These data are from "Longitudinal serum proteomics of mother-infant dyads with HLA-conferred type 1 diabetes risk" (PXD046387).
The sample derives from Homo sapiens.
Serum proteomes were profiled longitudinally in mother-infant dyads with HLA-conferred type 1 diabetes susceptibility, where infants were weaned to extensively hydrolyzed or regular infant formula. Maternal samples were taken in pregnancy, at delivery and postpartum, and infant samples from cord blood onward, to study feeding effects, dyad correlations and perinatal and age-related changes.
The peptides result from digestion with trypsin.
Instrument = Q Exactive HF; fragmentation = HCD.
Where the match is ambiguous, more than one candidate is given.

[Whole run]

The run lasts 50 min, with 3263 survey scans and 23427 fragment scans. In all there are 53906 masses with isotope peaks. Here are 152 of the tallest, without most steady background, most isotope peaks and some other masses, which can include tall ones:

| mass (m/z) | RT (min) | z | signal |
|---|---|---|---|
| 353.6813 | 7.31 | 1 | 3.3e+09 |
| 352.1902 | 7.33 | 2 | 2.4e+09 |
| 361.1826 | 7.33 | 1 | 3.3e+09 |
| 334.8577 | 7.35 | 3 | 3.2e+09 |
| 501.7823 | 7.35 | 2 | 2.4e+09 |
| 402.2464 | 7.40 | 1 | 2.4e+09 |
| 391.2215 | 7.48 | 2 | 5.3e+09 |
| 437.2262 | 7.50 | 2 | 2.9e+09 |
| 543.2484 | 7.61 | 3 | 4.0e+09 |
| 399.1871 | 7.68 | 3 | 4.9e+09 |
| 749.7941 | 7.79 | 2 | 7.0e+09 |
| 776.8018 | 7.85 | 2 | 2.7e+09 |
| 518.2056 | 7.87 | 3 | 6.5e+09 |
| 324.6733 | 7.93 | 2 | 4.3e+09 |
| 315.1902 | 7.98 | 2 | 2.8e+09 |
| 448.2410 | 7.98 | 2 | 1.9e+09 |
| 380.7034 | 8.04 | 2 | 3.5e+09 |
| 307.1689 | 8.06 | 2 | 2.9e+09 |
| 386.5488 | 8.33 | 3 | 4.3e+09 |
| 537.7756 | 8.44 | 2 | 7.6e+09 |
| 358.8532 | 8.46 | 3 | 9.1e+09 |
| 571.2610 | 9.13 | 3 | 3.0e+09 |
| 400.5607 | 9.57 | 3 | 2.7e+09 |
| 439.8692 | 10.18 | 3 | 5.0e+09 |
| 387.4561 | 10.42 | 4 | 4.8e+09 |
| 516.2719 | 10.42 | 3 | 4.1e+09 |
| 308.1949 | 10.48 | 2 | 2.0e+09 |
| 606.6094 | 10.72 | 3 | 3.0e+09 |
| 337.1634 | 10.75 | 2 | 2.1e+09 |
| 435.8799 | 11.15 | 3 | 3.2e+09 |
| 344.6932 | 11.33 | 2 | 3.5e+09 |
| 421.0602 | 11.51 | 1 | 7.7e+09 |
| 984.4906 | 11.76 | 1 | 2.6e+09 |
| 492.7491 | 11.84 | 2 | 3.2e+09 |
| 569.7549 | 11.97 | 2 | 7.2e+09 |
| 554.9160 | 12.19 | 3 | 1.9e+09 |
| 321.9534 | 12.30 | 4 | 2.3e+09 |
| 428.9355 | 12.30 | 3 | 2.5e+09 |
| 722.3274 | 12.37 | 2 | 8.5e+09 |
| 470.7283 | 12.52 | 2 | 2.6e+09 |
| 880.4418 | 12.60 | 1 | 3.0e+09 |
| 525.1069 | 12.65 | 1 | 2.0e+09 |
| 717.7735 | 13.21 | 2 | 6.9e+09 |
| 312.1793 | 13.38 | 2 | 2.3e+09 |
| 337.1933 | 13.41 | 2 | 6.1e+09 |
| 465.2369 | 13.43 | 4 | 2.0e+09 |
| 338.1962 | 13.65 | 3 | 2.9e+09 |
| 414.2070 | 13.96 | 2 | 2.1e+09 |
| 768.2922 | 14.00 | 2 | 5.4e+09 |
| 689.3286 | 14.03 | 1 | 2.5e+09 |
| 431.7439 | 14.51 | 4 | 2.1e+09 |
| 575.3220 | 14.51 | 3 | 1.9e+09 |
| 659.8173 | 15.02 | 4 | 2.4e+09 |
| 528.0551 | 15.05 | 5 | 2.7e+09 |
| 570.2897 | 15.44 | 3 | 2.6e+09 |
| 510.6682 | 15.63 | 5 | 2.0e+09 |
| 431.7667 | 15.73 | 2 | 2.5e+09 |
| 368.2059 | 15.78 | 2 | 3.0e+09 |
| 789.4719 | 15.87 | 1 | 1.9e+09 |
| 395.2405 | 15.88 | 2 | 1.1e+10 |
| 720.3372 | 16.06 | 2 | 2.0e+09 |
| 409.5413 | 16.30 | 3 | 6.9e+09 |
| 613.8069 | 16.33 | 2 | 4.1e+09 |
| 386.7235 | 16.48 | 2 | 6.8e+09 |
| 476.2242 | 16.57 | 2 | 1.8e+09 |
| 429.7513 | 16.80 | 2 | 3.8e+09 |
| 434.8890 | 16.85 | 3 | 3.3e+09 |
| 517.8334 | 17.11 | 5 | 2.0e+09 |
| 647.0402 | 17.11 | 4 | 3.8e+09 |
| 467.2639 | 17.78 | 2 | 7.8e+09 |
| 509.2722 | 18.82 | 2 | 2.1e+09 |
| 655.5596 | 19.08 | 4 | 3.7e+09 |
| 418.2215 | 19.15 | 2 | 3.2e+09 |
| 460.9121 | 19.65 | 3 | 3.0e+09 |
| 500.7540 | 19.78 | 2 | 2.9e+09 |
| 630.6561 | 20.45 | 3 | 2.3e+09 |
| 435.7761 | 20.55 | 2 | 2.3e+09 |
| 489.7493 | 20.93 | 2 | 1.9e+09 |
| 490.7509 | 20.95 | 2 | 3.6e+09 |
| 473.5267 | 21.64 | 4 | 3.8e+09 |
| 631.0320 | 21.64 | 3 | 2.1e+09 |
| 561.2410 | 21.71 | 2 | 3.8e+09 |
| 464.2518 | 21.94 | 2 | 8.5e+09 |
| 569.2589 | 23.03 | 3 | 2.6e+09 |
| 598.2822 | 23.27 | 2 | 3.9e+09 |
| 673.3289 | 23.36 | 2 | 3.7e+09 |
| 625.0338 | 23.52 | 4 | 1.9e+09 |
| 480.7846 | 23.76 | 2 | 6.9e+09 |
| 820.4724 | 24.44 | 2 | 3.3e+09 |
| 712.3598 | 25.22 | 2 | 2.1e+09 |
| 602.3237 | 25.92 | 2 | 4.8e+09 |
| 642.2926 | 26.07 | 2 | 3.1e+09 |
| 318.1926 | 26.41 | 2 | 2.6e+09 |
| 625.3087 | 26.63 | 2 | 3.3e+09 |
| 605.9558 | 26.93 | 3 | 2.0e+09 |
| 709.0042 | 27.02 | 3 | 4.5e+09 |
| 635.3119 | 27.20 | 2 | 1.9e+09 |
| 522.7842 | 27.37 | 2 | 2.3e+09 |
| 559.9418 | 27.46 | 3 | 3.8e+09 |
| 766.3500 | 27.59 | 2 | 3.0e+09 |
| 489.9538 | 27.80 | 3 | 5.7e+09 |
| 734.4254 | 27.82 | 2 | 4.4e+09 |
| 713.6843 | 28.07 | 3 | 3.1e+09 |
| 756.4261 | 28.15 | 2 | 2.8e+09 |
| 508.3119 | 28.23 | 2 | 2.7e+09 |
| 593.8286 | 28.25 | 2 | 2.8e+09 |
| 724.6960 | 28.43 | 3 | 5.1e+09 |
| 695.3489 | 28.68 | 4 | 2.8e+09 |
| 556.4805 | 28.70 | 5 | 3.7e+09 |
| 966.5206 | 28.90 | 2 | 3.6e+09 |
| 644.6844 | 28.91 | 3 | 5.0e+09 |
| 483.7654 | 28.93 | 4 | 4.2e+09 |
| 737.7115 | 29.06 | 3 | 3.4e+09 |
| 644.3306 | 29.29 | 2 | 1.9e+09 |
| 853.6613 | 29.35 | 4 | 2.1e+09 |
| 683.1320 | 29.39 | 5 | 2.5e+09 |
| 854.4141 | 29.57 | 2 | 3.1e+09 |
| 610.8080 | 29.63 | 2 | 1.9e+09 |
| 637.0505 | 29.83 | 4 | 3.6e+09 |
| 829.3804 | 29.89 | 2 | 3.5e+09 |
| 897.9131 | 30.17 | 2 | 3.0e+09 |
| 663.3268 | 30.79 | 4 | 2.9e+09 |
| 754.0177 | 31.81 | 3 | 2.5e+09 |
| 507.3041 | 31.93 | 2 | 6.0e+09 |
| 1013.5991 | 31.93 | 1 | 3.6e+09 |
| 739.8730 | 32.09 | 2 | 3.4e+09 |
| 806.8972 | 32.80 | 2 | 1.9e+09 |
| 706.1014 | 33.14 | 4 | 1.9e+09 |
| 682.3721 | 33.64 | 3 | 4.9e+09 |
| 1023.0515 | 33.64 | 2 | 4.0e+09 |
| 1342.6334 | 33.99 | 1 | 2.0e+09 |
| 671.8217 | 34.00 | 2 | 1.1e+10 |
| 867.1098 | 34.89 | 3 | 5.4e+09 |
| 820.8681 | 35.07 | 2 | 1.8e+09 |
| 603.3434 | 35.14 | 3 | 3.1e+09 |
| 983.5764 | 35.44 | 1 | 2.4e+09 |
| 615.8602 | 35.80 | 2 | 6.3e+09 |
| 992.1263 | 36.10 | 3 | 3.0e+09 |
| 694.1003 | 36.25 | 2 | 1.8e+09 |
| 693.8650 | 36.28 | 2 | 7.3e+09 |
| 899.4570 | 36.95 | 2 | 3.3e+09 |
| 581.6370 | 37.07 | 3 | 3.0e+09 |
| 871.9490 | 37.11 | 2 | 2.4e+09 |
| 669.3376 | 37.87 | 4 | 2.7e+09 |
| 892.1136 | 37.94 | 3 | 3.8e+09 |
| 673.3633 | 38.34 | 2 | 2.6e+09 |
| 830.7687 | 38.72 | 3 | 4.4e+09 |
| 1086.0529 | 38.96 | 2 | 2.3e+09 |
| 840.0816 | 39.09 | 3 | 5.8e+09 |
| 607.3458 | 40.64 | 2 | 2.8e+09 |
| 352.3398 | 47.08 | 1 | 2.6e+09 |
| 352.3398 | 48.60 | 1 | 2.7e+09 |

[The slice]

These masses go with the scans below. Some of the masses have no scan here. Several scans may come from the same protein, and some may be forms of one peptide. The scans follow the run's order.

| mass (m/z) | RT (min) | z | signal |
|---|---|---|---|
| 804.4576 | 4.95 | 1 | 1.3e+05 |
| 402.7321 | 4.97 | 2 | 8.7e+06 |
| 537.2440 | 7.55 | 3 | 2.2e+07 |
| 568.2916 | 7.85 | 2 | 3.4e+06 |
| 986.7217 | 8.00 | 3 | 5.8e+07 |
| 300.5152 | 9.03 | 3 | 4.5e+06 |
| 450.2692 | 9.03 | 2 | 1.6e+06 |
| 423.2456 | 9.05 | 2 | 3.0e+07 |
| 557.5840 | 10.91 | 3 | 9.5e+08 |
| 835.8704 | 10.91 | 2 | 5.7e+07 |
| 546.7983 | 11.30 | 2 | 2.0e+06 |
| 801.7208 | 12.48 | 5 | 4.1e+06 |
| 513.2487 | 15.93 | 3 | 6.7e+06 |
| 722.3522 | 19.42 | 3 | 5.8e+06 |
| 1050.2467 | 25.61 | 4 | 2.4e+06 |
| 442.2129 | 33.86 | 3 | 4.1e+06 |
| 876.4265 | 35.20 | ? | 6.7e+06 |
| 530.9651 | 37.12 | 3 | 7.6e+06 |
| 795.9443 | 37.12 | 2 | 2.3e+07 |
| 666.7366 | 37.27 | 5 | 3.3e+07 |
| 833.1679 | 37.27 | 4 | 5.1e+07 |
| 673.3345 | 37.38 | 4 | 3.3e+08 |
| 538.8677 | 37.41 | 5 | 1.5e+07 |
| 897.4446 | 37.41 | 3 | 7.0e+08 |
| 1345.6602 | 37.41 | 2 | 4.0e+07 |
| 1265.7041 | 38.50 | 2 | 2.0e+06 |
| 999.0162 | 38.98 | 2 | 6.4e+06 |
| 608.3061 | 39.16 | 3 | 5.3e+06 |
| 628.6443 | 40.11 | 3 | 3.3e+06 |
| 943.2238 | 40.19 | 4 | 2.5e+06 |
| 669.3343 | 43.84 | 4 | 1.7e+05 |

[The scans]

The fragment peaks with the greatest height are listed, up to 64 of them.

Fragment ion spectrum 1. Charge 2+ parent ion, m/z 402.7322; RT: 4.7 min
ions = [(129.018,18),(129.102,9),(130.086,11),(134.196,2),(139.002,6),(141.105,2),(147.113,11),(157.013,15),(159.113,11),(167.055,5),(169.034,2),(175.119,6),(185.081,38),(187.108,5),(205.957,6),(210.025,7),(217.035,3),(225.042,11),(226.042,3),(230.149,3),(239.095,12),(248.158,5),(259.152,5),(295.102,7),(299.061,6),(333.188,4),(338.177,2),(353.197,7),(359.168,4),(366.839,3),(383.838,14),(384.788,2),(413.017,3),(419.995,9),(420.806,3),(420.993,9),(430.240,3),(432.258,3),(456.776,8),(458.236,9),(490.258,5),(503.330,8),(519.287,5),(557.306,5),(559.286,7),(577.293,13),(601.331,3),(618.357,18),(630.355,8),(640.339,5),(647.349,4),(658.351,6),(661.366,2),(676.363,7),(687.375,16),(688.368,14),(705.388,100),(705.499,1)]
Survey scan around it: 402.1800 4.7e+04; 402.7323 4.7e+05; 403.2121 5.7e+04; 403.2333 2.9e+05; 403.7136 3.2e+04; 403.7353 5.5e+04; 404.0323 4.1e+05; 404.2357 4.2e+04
Labelled peaks:
147.113	y1 +K
248.158	y2 +T
503.330	y4 +RV
618.357	y5 +D
705.388	y6 +S
353.197	y6^2+
187.108	b2 +VS
458.236	b4 +DR
557.306	b5 +V
658.351	b6 +T
129.102	y1-H2O
130.086	y1-NH3
230.149	y2-H2O
601.331	y5-NH3
687.375	y6-H2O
688.368	y6-NH3
640.339	b6-H2O
159.113	a2
430.240	a4
630.355	a6
359.168	internal SDR
Best match: VSDRVTK
Probability: 0.99

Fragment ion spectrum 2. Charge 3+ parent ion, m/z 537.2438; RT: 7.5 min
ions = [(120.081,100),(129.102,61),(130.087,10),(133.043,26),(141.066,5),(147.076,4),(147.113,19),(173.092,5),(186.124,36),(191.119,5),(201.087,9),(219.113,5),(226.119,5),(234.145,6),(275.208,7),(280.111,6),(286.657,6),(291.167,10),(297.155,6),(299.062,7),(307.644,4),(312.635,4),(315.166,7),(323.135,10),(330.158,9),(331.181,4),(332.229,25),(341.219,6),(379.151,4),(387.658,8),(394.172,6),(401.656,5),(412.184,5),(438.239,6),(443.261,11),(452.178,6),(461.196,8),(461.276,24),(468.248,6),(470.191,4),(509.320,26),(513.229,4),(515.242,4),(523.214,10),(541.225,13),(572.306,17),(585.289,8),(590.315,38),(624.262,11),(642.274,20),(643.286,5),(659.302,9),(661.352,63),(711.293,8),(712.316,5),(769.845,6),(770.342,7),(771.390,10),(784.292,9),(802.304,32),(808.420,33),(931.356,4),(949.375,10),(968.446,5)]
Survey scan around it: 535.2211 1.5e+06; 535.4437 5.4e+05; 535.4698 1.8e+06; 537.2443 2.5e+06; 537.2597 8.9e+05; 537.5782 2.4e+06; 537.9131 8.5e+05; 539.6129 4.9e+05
Labelled peaks:
147.113	y1 +K
275.208	y2 +K
332.229	y3 +G
461.276	y4 +E
590.315	y5 +E
661.352	y6 +A
331.181	y6^2+
808.420	y7 +F
968.446	y8 +C[Carbamidomethyl]
769.845	y13^2+
412.184	b4
541.225	b5 +E
642.274	b6 +T
802.304	b7 +C[Carbamidomethyl]
401.656	b7^2+
949.375	b8 +F
129.102	y1-H2O
130.087	y1-NH3
443.261	y4-H2O
572.306	y5-H2O
286.657	y5-H2O^2+
394.172	b4-H2O
523.214	b5-H2O
624.262	b6-H2O
312.635	b6-H2O^2+
784.292	b7-H2O
931.356	b8-H2O
513.229	a5
173.092	internal AE-CO
186.124	internal GK
191.119	internal FA-CO
201.087	internal AE
219.113	internal FA
226.119	internal D[Dehydrated]K
297.155	internal EGK-H2O
315.166	internal EGK
470.191	internal DD[Dehydrated]KE
120.081	F immonium
133.043	C(cam) immonium
770.342	y13^2+ isotope
Best match: ADD[Dehydrated]KETC[Carbamidomethyl]FAEEGKK
Probability: 0.40
Lower-ranked matches: AD[Dehydrated]DKETC[Carbamidomethyl]FAEEGKK (confidence 0.40)

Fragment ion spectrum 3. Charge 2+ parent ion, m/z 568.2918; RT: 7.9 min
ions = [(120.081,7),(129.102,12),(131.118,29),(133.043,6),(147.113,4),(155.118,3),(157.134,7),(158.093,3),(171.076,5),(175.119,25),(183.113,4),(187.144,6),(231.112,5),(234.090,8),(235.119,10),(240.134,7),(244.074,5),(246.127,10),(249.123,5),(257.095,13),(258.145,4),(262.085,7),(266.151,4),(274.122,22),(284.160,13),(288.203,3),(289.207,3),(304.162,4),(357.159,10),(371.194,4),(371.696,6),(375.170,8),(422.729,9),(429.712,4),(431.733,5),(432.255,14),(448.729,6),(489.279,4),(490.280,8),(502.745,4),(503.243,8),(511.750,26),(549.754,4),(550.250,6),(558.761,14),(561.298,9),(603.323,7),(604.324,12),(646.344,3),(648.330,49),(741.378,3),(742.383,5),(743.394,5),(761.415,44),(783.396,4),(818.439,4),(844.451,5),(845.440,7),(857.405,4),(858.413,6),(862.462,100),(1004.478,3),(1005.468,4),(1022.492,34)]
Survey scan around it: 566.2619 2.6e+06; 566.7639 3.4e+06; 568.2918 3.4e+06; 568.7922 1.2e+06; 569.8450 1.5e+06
Labelled peaks:
175.119	y1 +R
304.162	y2 +E
432.255	y3 +K
561.298	y4 +E
648.330	y5 +S
761.415	y6 +L
862.462	y7 +T
431.733	y7^2+
1022.492	y8 +C[Carbamidomethyl]
511.750	y8^2+
274.122	b2 +IC[Carbamidomethyl]
375.170	b3 +T
158.093	y1-NH3
844.451	y7-H2O
845.440	y7-NH3
422.729	y7-H2O^2+
1004.478	y8-H2O
1005.468	y8-NH3
502.745	y8-H2O^2+
357.159	b3-H2O
246.127	a2
234.090	internal C[Carbamidomethyl]T-CO
240.134	internal EK-H2O
244.074	internal C[Carbamidomethyl]T-H2O
258.145	internal EK
262.085	internal C[Carbamidomethyl]T
133.043	C(cam) immonium
Best match: IC[Carbamidomethyl]TLSEKER
Probability: 0.99

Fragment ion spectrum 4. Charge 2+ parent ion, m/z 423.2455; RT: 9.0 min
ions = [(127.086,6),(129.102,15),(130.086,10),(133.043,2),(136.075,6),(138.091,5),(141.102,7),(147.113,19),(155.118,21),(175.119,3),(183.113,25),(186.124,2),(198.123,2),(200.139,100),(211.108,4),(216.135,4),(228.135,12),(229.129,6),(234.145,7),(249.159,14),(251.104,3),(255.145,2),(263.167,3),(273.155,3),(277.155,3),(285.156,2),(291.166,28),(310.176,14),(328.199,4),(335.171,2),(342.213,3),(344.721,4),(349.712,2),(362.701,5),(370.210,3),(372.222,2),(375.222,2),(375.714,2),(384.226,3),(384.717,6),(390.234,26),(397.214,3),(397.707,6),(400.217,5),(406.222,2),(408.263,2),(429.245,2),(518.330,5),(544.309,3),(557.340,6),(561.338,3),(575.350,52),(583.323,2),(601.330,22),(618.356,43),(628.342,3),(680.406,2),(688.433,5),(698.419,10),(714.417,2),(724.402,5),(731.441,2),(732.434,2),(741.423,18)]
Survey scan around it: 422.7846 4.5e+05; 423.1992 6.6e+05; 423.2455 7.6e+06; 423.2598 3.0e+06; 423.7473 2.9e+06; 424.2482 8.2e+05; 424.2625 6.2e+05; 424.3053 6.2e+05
Labelled peaks:
147.113	y1 +K
234.145	y2 +S
291.166	y3 +G
390.234	y4 +V
561.338	y5 +K[Carbamyl]
618.356	y6 +G
731.441	y7 +L
228.135	b2 +NL
285.156	b3 +G
129.102	y1-H2O
130.086	y1-NH3
216.135	y2-H2O
273.155	y3-H2O
372.222	y4-H2O
544.309	y5-NH3
601.330	y6-NH3
714.417	y7-NH3
211.108	b2-NH3
200.139	a2
229.129	internal GK[Carbamyl]
328.199	internal GK[Carbamyl]V
342.213	internal LGK[Carbamyl]
Best match: NLGK[Carbamyl]VGSK
Probability: 0.65
Lower-ranked matches: [Carbamyl]-NLGKVGSK (confidence 0.25)

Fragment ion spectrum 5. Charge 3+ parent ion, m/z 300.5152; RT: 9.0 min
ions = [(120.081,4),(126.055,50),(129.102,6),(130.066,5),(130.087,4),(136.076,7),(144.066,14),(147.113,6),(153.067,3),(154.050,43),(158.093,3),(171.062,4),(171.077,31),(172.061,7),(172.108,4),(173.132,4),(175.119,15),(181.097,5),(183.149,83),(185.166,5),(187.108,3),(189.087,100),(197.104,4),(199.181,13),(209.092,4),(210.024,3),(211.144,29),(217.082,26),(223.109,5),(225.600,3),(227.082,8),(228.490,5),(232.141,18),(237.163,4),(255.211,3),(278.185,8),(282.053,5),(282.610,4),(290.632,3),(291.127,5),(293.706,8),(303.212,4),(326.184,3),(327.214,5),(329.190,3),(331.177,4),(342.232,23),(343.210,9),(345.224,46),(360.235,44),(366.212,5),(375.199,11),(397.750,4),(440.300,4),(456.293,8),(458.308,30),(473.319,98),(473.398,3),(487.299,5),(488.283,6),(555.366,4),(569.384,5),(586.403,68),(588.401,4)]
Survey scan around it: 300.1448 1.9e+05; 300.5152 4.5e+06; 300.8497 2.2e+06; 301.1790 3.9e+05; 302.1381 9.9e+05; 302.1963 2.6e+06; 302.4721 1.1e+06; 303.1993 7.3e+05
Labelled peaks:
147.113	y1 +K
303.212	y2 +R
360.235	y3 +G
473.319	y4 +I
237.163	y4^2+
586.403	y5 +L
293.706	y5^2+
342.232	y6^2+ +P
228.490	y6^3+
217.082	b2 +SE
129.102	y1-H2O
130.087	y1-NH3
343.210	y3-NH3
172.108	y3-NH3^2+
456.293	y4-NH3
397.750	y7-H2O^2+
189.087	a2
183.149	internal PL-CO
211.144	internal PL
327.214	internal IGR
440.300	internal LIGR
Best match: SEPLIGRK
Probability: 0.99

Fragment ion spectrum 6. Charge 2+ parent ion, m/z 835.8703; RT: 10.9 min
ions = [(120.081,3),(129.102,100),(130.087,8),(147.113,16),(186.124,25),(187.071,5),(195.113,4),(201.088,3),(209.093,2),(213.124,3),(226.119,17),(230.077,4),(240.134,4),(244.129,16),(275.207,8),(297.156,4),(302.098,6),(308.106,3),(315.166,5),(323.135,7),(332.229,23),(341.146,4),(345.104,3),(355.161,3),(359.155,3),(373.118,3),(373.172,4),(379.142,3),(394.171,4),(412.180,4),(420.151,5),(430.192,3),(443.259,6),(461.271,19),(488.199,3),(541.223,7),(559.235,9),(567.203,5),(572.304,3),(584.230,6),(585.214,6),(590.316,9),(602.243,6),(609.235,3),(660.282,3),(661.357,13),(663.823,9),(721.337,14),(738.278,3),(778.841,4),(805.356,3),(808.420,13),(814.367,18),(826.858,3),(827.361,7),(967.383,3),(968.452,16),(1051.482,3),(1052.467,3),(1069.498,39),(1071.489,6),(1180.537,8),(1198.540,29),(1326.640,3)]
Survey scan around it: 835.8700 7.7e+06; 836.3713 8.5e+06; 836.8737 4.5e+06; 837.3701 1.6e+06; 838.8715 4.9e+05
Labelled peaks:
147.113	y1 +K
275.207	y2 +K
332.229	y3 +G
461.271	y4 +E
590.316	y5 +E
661.357	y6 +A
808.420	y7 +F
968.452	y8 +C[Carbamidomethyl]
1069.498	y9 +T
1198.540	y10 +E
1326.640	y11 +K
663.823	y11^2+
721.337	y12^2+ +D
778.841	y13^2+ +D
230.077	b2 +[Carbamyl]-AD
345.104	b3 +D
602.243	b5 +KE
541.223	b9^2+
129.102	y1-H2O
130.087	y1-NH3
443.259	y4-H2O
572.304	y5-H2O
1051.482	y9-H2O
1052.467	y9-NH3
1180.537	y10-H2O
584.230	b5-H2O
585.214	b5-NH3
826.858	prec-H2O^2+
827.361	prec-NH3^2+
186.124	internal GK
187.071	internal EG
201.088	internal AE
244.129	internal DK
297.156	internal EGK-H2O
308.106	internal C[Carbamidomethyl]F
315.166	internal EGK
355.161	internal DKE-H2O
359.155	internal DDK
373.172	internal DKE
379.142	internal C[Carbamidomethyl]FA
488.199	internal DDKE
120.081	F immonium
Best match: [Carbamyl]-ADDKETC[Carbamidomethyl]FAEEGKK
Probability: 0.90

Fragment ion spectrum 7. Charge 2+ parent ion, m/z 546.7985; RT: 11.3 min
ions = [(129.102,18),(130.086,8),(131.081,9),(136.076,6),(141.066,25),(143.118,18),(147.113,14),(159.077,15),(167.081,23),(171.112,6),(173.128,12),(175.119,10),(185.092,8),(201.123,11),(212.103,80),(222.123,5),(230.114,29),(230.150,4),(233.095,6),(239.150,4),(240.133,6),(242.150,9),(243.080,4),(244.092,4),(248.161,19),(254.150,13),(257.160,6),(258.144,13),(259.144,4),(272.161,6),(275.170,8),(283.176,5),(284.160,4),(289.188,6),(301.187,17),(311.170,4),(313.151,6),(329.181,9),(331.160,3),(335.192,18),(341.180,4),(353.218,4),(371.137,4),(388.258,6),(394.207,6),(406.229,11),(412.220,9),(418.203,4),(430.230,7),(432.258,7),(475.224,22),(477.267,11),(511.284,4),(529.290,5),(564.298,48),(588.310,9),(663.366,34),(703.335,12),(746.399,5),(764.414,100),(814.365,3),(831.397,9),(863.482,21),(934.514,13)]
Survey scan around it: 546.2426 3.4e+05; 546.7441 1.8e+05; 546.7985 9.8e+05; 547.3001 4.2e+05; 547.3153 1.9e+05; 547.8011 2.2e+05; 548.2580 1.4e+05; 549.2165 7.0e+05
Labelled peaks:
147.113	y1 +K
406.229	y4 +TSA
663.366	y6 +EK
863.482	y8 +SI
230.114	b2 +TQ
430.230	b4 +SI
129.102	y1-H2O
130.086	y1-NH3
201.123	y2-NH3
212.103	b2-H2O
412.220	b4-H2O
311.170	internal QSI-H2O
329.181	internal QSI
Best match: TQSIEKTSAK
Probability: 0.50

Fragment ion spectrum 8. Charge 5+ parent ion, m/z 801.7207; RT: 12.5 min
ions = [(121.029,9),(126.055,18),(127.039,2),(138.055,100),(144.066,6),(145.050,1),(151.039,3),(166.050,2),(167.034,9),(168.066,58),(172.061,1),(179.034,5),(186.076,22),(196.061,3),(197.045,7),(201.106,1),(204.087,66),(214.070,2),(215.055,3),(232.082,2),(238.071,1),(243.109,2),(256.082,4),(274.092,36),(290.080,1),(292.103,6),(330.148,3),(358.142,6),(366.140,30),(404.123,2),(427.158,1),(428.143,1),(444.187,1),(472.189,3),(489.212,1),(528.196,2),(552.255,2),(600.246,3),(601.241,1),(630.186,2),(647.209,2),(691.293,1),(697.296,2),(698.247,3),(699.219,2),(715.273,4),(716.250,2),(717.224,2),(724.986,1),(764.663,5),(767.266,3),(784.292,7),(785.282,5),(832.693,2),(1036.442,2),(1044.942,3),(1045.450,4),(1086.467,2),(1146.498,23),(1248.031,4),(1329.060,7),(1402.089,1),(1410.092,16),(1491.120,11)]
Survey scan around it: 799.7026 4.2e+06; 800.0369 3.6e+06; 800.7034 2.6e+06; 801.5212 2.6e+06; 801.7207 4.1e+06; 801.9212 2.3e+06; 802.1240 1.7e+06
Labelled peaks: -
Best match: no reliable match

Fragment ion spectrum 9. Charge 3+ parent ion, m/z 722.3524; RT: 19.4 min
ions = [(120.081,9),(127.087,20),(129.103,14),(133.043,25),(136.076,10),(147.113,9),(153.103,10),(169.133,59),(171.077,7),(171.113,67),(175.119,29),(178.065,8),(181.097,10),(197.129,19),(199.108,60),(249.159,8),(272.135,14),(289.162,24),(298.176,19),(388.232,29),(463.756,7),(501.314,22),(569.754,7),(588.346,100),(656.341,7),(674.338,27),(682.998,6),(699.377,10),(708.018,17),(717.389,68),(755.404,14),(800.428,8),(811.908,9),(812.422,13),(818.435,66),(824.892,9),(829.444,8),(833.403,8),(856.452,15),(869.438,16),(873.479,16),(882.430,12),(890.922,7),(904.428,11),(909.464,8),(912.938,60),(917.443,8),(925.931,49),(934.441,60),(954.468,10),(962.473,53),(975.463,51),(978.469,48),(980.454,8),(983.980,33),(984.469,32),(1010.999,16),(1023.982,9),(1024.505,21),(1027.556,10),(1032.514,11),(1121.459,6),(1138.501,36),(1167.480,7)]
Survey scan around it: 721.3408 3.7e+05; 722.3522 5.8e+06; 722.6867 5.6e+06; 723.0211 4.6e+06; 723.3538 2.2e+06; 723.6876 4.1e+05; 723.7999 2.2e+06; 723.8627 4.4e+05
Labelled peaks:
175.119	y1 +R
289.162	y2 +N
388.232	y3 +V
501.314	y4 +L
588.346	y5 +S
717.389	y6 +E
818.435	y7 +T
978.469	y8 +C[Carbamidomethyl]
1138.501	y9 +C[Carbamidomethyl]
569.754	y9^2+
833.403	y13^2+
890.922	y14^2+ +D
934.441	y15^2+ +S
983.980	y16^2+ +V
1032.514	y17^2+ +P
199.108	b2 +TP
298.176	b3 +V
656.341	b6 +SDR
755.404	b7 +V
856.452	b8 +T
1027.556	b9 +K[Carbamyl]
272.135	y2-NH3
699.377	y6-H2O
800.428	y7-H2O
1121.459	y9-NH3
824.892	y13-NH3^2+
925.931	y15-NH3^2+
975.463	y16-NH3^2+
1023.982	y17-NH3^2+
181.097	b2-H2O
171.113	a2
169.133	internal PV-CO
197.129	internal PV
133.043	C(cam) immonium
Best match: TPVSDRVTK[Carbamyl]C[Carbamidomethyl]C[Carbamidomethyl]TESLVNR
Probability: 0.90

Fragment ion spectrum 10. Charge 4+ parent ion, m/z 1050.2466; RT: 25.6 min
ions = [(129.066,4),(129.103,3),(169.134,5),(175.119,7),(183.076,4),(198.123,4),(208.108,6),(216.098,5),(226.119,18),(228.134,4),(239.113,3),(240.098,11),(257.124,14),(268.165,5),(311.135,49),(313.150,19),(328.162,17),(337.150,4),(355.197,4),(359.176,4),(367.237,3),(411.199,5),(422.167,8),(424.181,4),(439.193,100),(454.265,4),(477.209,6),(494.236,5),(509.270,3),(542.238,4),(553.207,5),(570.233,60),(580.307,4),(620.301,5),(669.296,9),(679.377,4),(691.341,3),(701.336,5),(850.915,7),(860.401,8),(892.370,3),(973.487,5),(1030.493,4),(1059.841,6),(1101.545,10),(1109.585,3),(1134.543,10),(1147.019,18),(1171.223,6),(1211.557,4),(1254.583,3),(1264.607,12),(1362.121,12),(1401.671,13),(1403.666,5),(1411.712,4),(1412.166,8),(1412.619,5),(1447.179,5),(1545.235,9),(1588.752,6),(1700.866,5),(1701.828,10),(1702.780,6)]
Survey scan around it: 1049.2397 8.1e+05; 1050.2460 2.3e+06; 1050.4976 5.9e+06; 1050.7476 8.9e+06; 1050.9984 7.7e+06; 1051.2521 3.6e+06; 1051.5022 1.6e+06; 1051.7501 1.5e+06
Labelled peaks:
175.119	y1 +R
860.401	y6
973.487	y7 +I
1101.545	y8 +Q
1264.607	y9 +Y
1401.671	y10 +H
701.336	y10^2+
850.915	y13^2+ +NGK
1147.019	y18^2+
1254.583	y20^2+ +SK
1362.121	y22^2+ +SQ
1447.179	y24^2+ +AV
1545.235	y26^2+ +PV
1030.493	y26^3+
1588.752	y27^2+ +S
1134.543	y29^3+ +PQ
183.076	b2 +[Gln->pyro-Glu]-QA
311.135	b3 +Q
439.193	b4 +Q
570.233	b5 +M
669.296	b6 +V
422.167	b4-NH3
553.207	b5-NH3
411.199	a4
542.238	a5
198.123	internal QP-CO
216.098	internal QS
226.119	internal QP
228.134	internal VQ
257.124	internal QQ
268.165	internal PVA
313.150	internal PQS
328.162	internal AQQ
355.197	internal SPVA
359.176	internal QMV
454.265	internal PVAVS
509.270	internal PQSPV
580.307	internal PQSPVA
Best match: [Gln->pyro-Glu]-QAQQMVQPQSPVAVSQSKPGC[Carbamidomethyl]YDNGKHYQINQQWER
Probability: 0.99

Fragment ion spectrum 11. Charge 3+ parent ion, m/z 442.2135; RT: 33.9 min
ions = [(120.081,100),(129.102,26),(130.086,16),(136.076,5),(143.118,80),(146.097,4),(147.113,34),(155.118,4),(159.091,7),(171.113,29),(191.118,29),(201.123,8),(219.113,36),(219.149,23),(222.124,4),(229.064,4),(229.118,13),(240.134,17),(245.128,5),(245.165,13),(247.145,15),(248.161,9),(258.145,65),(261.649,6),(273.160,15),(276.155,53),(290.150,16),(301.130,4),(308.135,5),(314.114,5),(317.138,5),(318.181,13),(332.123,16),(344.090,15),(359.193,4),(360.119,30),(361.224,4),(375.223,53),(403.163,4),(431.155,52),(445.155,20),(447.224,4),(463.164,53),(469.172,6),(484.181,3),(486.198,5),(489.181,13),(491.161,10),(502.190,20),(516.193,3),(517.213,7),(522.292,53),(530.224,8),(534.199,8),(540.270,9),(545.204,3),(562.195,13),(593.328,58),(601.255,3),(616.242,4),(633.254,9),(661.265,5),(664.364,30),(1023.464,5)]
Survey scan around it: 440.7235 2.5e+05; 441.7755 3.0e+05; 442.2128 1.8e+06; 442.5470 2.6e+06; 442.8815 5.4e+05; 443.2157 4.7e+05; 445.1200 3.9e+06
Labelled peaks:
147.113	y1 +K
276.155	y2 +E
375.223	y3 +V
522.292	y4 +F
261.649	y4^2+
593.328	y5 +A
664.364	y6 +A
171.113	b2 +AV
661.265	b6
129.102	y1-H2O
130.086	y1-NH3
258.145	y2-H2O
143.118	a2
191.118	internal FA-CO
201.123	internal VE-CO
219.113	internal FA
219.149	internal FV-CO
229.064	internal MD[Dehydrated]
229.118	internal VE
247.145	internal FV
290.150	internal FAA
318.181	internal AFV
344.090	internal MD[Dehydrated]D
360.119	internal D[Dehydrated]DF
431.155	internal D[Dehydrated]DFA
447.224	internal AFVE
491.161	internal MD[Dehydrated]DF
120.081	F immonium
Best match: AVMD[Dehydrated]DFAAFVEK
Probability: 0.45
Lower-ranked matches: AVMDD[Dehydrated]FAAFVEK (confidence 0.45)

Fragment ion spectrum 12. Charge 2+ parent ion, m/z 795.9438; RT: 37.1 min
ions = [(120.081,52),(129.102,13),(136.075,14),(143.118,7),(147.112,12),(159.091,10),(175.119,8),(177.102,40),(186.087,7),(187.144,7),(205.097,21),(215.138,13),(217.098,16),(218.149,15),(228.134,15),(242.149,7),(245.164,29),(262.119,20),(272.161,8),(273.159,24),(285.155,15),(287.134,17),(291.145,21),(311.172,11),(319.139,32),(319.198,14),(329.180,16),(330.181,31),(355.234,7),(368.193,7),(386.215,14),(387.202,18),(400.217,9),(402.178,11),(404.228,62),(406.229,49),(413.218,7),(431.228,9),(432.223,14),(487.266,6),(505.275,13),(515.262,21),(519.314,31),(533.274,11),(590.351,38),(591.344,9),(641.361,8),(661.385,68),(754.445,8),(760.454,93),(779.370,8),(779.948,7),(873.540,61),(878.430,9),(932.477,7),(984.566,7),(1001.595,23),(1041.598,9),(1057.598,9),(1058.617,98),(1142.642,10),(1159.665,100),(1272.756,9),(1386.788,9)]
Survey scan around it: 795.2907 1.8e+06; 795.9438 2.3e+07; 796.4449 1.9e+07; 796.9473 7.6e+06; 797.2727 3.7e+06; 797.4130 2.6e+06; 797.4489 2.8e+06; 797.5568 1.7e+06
Labelled peaks:
147.112	y1 +K
218.149	y2 +A
319.198	y3 +T
406.229	y4 +S
519.314	y5 +L
590.351	y6 +A
661.385	y7 +A
760.454	y8 +V
873.540	y9 +I
1001.595	y10 +Q
1058.617	y11 +G
1159.665	y12 +T
1272.756	y13 +L
1386.788	y15 +GG
205.097	b2 +GF
262.119	b3 +G
319.139	b4 +G
432.223	b5 +L
533.274	b6 +T
129.102	y1-H2O
984.566	y10-NH3
1041.598	y11-NH3
1142.642	y12-NH3
515.262	b6-H2O
177.102	a2
291.145	a4
404.228	a5
505.275	a6
186.087	internal GQ
187.144	internal LT-CO
215.138	internal LT
228.134	internal GGL
242.149	internal QI
272.161	internal GLT
287.134	internal TGQ
329.180	internal GGLT
355.234	internal IVAA
400.217	internal LTGQ
120.081	F immonium
Best match: GFGGLTGQIVAALSTAK
Probability: 0.99

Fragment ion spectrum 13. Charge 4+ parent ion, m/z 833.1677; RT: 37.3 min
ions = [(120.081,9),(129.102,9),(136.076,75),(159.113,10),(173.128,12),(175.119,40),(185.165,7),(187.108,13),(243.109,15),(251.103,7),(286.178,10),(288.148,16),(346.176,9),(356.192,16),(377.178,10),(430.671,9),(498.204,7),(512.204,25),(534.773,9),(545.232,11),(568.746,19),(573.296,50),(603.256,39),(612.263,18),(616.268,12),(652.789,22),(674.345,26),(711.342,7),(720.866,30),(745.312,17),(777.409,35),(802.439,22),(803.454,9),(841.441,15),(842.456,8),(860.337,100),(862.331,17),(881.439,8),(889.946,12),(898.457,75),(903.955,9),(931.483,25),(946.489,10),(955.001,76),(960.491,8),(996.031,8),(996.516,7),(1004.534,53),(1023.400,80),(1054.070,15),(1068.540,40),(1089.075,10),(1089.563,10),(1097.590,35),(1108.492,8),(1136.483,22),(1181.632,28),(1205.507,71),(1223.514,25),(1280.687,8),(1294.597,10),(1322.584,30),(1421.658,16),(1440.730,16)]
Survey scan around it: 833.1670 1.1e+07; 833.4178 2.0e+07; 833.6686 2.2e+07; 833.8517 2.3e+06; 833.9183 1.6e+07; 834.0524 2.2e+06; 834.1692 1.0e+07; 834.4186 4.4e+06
Labelled peaks:
175.119	y1 +R
377.178	y3 +SD
573.296	y5 +PV
674.345	y6 +T
802.439	y7 +K
931.483	y8 +E
1068.540	y9 +H
534.773	y9^2+
1181.632	y10 +L
1280.687	y11 +V
1440.730	y12 +C[Carbamidomethyl]
720.866	y12^2+
777.409	y13^2+ +L
841.441	y14^2+ +Q
898.457	y15^2+ +N
955.001	y16^2+ +L
1004.534	y17^2+ +V
1054.070	y18^2+ +V
1097.590	y19^2+ +S
288.148	b2 +RM
545.232	b4 +PC[Carbamidomethyl]
616.268	b5 +A
745.312	b6 +E
860.337	b7 +D
430.671	b7^2+
1023.400	b8 +Y
512.204	b8^2+
1136.483	b9 +L
568.746	b9^2+
1223.514	b10 +S
612.263	b10^2+
1322.584	b11 +V
1421.658	b12 +V
889.946	y15-NH3^2+
946.489	y16-NH3^2+
1089.075	y19-NH3^2+
1205.507	b10-H2O
603.256	b10-H2O^2+
652.789	b11-H2O^2+
1108.492	a9
1294.597	a11
159.113	internal SV-CO
187.108	internal SV
243.109	internal NQ
286.178	internal SVV
356.192	internal LNQ
136.076	Y immonium
Best match: RMPC[Carbamidomethyl]AEDYLSVVLNQLC[Carbamidomethyl]VLHEKTPVSDR
Probability: 0.99

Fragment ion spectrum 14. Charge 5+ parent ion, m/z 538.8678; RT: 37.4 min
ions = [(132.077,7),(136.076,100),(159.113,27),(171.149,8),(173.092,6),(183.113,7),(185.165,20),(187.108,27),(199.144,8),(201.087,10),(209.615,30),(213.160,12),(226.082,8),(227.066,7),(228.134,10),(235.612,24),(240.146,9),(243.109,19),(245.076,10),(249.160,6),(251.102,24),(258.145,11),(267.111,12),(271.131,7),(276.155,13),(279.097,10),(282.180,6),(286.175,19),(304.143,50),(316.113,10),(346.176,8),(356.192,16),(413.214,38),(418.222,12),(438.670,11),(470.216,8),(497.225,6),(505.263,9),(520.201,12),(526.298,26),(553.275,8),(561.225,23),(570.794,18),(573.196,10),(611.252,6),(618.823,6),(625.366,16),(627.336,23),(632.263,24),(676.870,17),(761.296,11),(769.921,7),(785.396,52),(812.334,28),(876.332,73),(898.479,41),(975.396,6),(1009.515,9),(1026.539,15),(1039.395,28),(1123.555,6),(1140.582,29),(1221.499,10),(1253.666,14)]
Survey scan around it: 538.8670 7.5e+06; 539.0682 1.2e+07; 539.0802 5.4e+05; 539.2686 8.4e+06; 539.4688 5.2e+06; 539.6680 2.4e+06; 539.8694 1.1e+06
Labelled peaks:
276.155	y2 +EK
413.214	y3 +H
526.298	y4 +L
625.366	y5 +V
785.396	y6 +C[Carbamidomethyl]
898.479	y7 +L
1026.539	y8 +Q
1140.582	y9 +N
570.794	y9^2+
1253.666	y10 +L
627.336	y10^2+
676.870	y11^2+ +V
769.921	y13^2+ +SV
304.143	b2 +RM[Oxidation]
561.225	b4 +PC[Carbamidomethyl]
632.263	b5 +A
876.332	b7 +ED
438.670	b7^2+
1039.395	b8 +Y
520.201	b8^2+
258.145	y2-H2O
1009.515	y8-NH3
505.263	y8-NH3^2+
1123.555	y9-NH3
618.823	y10-NH3^2+
240.146	b2-CH4SO
497.225	b4-CH4SO
812.334	b7-CH4SO
975.396	b8-CH4SO
1221.499	b10-H2O
611.252	b10-H2O^2+
159.113	internal SV-CO
171.149	internal VV-CO
173.092	internal AE-CO
185.165	internal VL-CO
187.108	internal SV
199.144	internal VV
201.087	internal AE
213.160	internal VL
227.066	internal ED-H2O
228.134	internal LN
243.109	internal NQ
245.076	internal ED
251.102	internal DY-CO
279.097	internal DY
286.175	internal SVV
316.113	internal AED
356.192	internal LNQ
573.196	internal PC[Carbamidomethyl]AED
136.076	Y immonium
Best match: RM[Oxidation]PC[Carbamidomethyl]AEDYLSVVLNQLC[Carbamidomethyl]VLHEK
Probability: 0.99

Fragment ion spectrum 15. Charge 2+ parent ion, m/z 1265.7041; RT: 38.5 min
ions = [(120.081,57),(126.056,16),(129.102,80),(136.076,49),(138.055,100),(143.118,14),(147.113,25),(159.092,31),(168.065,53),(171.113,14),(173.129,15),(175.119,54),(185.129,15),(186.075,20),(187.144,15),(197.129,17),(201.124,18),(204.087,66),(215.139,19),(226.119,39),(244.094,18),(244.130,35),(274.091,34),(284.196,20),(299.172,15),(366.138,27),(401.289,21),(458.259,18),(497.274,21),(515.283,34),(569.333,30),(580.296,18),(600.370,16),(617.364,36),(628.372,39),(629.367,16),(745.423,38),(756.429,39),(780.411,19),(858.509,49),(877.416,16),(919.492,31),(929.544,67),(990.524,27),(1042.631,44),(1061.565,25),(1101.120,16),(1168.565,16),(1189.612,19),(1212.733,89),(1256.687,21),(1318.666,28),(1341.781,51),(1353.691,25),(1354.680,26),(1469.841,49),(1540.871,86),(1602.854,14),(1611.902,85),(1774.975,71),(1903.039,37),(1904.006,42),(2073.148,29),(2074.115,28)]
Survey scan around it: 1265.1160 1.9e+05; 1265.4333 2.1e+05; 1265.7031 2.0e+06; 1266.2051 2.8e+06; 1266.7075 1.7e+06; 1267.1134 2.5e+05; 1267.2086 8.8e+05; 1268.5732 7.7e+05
Labelled peaks:
175.119	y1 +R
401.289	y3 +LL
617.364	y5 +SE
745.423	y6 +Q
858.509	y7 +L
929.544	y8 +A
1042.631	y9 +L
1212.733	y11 +GL
1341.781	y12 +E
1469.841	y13 +Q
1540.871	y14 +A
1611.902	y15 +A
1774.975	y16 +Y
1903.039	y17 +Q
2073.148	y19 +GL
1101.120	y20^2+ +K
215.139	b2 +IT
458.259	b4 +DK
515.283	b5 +G
628.372	b6 +L
756.429	b7 +Q
919.492	b8 +Y
990.524	b9 +A
1061.565	b10 +A
1189.612	b11 +Q
1318.666	b12 +E
197.129	b2-H2O
497.274	b5-H2O
187.144	a2
600.370	a6
1256.687	prec-H2O^2+
143.118	internal GL-CO
171.113	internal GL
185.129	internal LA
244.130	internal DK
284.196	internal GLL
299.172	internal GLQ
136.076	Y immonium
Best match: ITDKGLQYAAQEGLLALQSELLR
Probability: 0.90

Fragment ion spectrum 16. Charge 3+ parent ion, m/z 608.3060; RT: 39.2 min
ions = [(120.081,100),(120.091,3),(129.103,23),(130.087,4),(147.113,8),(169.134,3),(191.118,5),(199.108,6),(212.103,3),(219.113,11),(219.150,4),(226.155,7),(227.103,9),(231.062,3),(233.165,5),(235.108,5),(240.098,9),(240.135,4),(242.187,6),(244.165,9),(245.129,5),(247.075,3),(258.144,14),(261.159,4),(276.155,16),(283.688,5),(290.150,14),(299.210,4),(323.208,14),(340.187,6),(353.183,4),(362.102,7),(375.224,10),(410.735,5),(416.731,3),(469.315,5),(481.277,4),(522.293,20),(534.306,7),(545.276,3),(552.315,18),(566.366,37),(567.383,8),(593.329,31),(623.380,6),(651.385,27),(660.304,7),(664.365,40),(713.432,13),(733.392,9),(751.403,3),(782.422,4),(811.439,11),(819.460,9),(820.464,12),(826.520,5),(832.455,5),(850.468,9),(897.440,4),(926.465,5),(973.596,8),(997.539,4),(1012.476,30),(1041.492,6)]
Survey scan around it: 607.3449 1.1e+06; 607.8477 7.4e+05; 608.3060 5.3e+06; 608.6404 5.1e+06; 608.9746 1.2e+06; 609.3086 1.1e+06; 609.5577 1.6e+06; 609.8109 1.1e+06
Labelled peaks:
147.113	y1 +K
276.155	y2 +E
375.224	y3 +V
522.293	y4 +F
593.329	y5 +A
664.365	y6 +A
811.439	y7 +F
926.465	y8 +D
1041.492	y9 +D
240.098	b2 +[Glu->pyro-Glu]-EQ
353.183	b3 +L
481.277	b4 +K
552.315	b5 +A
651.385	b6 +V
782.422	b7 +M
1012.476	b9 +DD
129.103	y1-H2O
130.087	y1-NH3
258.144	y2-H2O
534.306	b5-H2O
212.103	a2
191.118	internal FA-CO
219.113	internal FA
231.062	internal DD
242.187	internal LK
247.075	internal MD
290.150	internal FAA
299.210	internal KAV
362.102	internal MDD
120.081	F immonium
Best match: [Glu->pyro-Glu]-EQLKAVMDDFAAFVEK
Probability: 0.70

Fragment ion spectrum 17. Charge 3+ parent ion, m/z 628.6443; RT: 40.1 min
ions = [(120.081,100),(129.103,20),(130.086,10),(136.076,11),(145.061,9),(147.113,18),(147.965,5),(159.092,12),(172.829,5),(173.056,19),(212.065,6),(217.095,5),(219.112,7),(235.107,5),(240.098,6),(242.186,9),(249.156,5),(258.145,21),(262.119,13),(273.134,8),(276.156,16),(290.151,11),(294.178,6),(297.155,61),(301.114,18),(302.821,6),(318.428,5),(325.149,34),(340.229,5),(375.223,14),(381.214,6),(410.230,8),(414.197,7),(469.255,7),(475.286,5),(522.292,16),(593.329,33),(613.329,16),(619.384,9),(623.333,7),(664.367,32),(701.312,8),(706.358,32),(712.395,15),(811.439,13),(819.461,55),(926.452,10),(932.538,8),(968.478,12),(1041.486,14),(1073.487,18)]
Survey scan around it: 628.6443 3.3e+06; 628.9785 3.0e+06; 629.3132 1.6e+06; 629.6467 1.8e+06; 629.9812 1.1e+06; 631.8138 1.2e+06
Labelled peaks:
147.113	y1 +K
276.156	y2 +E
375.223	y3 +V
522.292	y4 +F
593.329	y5 +A
664.367	y6 +A
811.439	y7 +F
1041.486	y9 +DD
173.056	b1 +[Carbamyl]-E
301.114	b2 +Q
414.197	b3 +L
613.329	b5 +KA
712.395	b6 +V
1073.487	b9 +MDD
129.103	y1-H2O
130.086	y1-NH3
258.145	y2-H2O
145.061	a1
219.112	internal FA
242.186	internal LK
290.151	internal FAA
120.081	F immonium
Best match: [Carbamyl]-EQLKAVMDDFAAFVEK
Probability: 0.90

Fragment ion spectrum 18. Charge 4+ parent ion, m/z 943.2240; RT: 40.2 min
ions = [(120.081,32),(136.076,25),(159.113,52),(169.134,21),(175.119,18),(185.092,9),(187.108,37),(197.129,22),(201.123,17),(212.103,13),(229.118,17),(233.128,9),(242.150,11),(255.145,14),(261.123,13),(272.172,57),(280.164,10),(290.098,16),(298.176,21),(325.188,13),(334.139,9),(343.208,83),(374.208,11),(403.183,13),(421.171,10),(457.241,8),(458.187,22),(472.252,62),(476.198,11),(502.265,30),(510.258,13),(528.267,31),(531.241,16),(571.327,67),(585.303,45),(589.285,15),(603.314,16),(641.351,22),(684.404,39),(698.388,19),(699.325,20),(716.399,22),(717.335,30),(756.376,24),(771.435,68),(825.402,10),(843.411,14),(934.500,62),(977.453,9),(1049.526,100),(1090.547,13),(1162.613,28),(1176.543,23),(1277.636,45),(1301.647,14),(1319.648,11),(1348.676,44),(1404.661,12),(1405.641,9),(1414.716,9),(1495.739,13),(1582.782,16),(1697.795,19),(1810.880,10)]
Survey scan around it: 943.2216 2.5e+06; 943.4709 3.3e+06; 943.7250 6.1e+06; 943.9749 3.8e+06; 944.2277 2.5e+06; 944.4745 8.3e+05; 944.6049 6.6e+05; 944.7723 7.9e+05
Labelled peaks:
175.119	y1 +R
272.172	y2 +P
343.208	y3 +A
472.252	y4 +E
571.327	y5 +V
684.404	y6 +L
771.435	y7 +S
934.500	y8 +Y
1049.526	y9 +D
1162.613	y10 +I
1277.636	y11 +D
1348.676	y12 +A
1495.739	y13 +F
1582.782	y14 +S
1697.795	y15 +D
1810.880	y16 +I
187.108	b2 +SV
476.198	b5 +SSD
589.285	b6 +L
717.335	b7 +Q
977.453	b9 +PY
1090.547	b10 +L
1319.648	b12 +QT
255.145	y2-NH3
458.187	b5-H2O
699.325	b7-H2O
1301.647	b12-H2O
1414.716	b13-H2O
159.113	a2
169.134	internal PV-CO
197.129	internal PV
201.123	internal VT
229.118	internal DL
233.128	internal PY-CO
242.150	internal LQ
261.123	internal PY
280.164	internal PVT-H2O
290.098	internal SSD
298.176	internal PVT
334.139	internal FAD
374.208	internal PYL
403.183	internal SSDL
421.171	internal DSFA
502.265	internal LQPY
528.267	internal PVTTE
603.314	internal PYLQT
641.351	internal PVTTEI
716.399	internal PYLQTL
120.081	F immonium
136.076	Y immonium
Best match: SVSSDLQPYLQTLPVTTEIDSFADIDYSLVEAPR
Probability: 0.99

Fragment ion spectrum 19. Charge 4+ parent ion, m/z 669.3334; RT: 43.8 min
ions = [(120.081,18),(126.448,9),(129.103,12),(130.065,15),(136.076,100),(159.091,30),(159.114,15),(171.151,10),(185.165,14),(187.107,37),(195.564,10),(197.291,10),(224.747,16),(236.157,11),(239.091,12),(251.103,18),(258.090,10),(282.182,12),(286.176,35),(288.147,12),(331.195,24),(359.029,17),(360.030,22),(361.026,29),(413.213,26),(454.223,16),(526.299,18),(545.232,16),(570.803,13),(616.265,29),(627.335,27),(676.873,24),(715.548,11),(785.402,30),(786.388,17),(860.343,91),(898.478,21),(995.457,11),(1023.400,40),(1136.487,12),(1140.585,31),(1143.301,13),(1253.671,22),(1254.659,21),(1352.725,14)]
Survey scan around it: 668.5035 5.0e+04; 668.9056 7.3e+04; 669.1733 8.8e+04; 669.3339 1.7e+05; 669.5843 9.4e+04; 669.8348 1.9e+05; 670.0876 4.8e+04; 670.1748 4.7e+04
Compared with scan 14, the neutral mass is about 16.00 Da lighter. Recurring here: scan 14's y4, y6, y7, y9, y9^2+, y10, y10^2+ and y11^2+. Moved by the same mass: scan 14's b2 to 288.147, b4 to 545.232, b5 to 616.265, b7 to 860.343, b8 to 1023.400.
Labelled peaks:
413.213	y3 +HEK
526.299	y4 +L
785.402	y6 +C[Carbamidomethyl]V
898.478	y7 +L
1140.585	y9 +NQ
570.803	y9^2+
1253.671	y10 +L
627.335	y10^2+
1352.725	y11 +V
676.873	y11^2+
288.147	b2 +RM
545.232	b4 +PC[Carbamidomethyl]
616.265	b5 +A
860.343	b7 +ED
1023.400	b8 +Y
1136.487	b9 +L
129.103	y1-H2O
159.114	internal SV-CO
187.107	internal SV
258.090	internal PC[Carbamidomethyl]
286.176	internal SVV
136.076	Y immonium
Best match: RMPC[Carbamidomethyl]AEDYLSVVLNQLC[Carbamidomethyl]VLHEK
Probability: 0.99

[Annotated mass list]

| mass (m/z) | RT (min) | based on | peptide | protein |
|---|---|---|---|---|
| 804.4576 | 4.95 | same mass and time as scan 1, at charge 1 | VSDRVTK | ALB |
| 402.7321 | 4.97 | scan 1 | VSDRVTK | ALB |
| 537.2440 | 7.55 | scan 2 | ADD[Dehydrated]KETC[Carbamidomethyl]FAEEGKK (site uncertain) | ALB |
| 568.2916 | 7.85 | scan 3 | IC[Carbamidomethyl]TLSEKER | ALB |
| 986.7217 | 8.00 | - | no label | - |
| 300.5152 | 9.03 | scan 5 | SEPLIGRK | FN1 |
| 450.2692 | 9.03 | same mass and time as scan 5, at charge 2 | SEPLIGRK | FN1 |
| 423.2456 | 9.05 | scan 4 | NLGK[Carbamyl]VGSK (site uncertain) | ALB |
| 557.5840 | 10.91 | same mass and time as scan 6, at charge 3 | [Carbamyl]-ADDKETC[Carbamidomethyl]FAEEGKK | ALB |
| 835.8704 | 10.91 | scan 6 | [Carbamyl]-ADDKETC[Carbamidomethyl]FAEEGKK | ALB |
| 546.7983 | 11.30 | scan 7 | TQSIEKTSAK (only a guess) | PRG4, if the peptide is right |
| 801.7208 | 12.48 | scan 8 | no label | - |
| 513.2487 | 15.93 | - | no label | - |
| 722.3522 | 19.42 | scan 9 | TPVSDRVTK[Carbamyl]C[Carbamidomethyl]C[Carbamidomethyl]TESLVNR | ALB |
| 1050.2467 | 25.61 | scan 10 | [Gln->pyro-Glu]-QAQQMVQPQSPVAVSQSKPGC[Carbamidomethyl]YDNGKHYQINQQWER | FN1 |
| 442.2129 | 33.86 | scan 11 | AVMD[Dehydrated]DFAAFVEK (site uncertain) | ALB |
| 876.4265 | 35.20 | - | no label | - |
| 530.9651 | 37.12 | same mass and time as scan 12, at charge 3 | GFGGLTGQIVAALSTAK | PRG4 |
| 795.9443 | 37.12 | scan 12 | GFGGLTGQIVAALSTAK | PRG4 |
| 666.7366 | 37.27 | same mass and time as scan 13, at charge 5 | RMPC[Carbamidomethyl]AEDYLSVVLNQLC[Carbamidomethyl]VLHEKTPVSDR | ALB |
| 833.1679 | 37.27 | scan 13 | RMPC[Carbamidomethyl]AEDYLSVVLNQLC[Carbamidomethyl]VLHEKTPVSDR | ALB |
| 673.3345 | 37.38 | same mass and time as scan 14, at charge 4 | RM[Oxidation]PC[Carbamidomethyl]AEDYLSVVLNQLC[Carbamidomethyl]VLHEK | ALB |
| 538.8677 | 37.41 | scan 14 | RM[Oxidation]PC[Carbamidomethyl]AEDYLSVVLNQLC[Carbamidomethyl]VLHEK | ALB |
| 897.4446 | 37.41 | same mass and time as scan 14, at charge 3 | RM[Oxidation]PC[Carbamidomethyl]AEDYLSVVLNQLC[Carbamidomethyl]VLHEK | ALB |
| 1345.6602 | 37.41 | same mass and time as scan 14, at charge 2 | RM[Oxidation]PC[Carbamidomethyl]AEDYLSVVLNQLC[Carbamidomethyl]VLHEK | ALB |
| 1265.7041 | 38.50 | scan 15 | ITDKGLQYAAQEGLLALQSELLR | LBP |
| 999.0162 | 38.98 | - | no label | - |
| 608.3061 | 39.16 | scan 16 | [Glu->pyro-Glu]-EQLKAVMDDFAAFVEK (uncertain) | ALB, if the peptide is right |
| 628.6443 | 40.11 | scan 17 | [Carbamyl]-EQLKAVMDDFAAFVEK | ALB |
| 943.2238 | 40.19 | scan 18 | SVSSDLQPYLQTLPVTTEIDSFADIDYSLVEAPR | LBP |
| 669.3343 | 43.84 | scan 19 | RMPC[Carbamidomethyl]AEDYLSVVLNQLC[Carbamidomethyl]VLHEK | ALB |

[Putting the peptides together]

- Scans 1, 2, 3, 4, 6, 9, 11, 13, 14, 17 and 19: 9 peptides of Albumin (ALB, P02768). These scans cover residues 453-460, 469-508, 537-545, 566-581 and 585-598 of its 609 residues. Scan 16 may belong here too.
- Scans 5 and 10: 2 peptides of Fibronectin (FN1, P02751). These scans cover residues 32-67 and 2073-2080 of its 2477 residues.
- Scans 15 and 18: 2 peptides of Lipopolysaccharide-binding protein (LBP, P18428). These scans cover residues 34-56 and 204-237 of its 481 residues.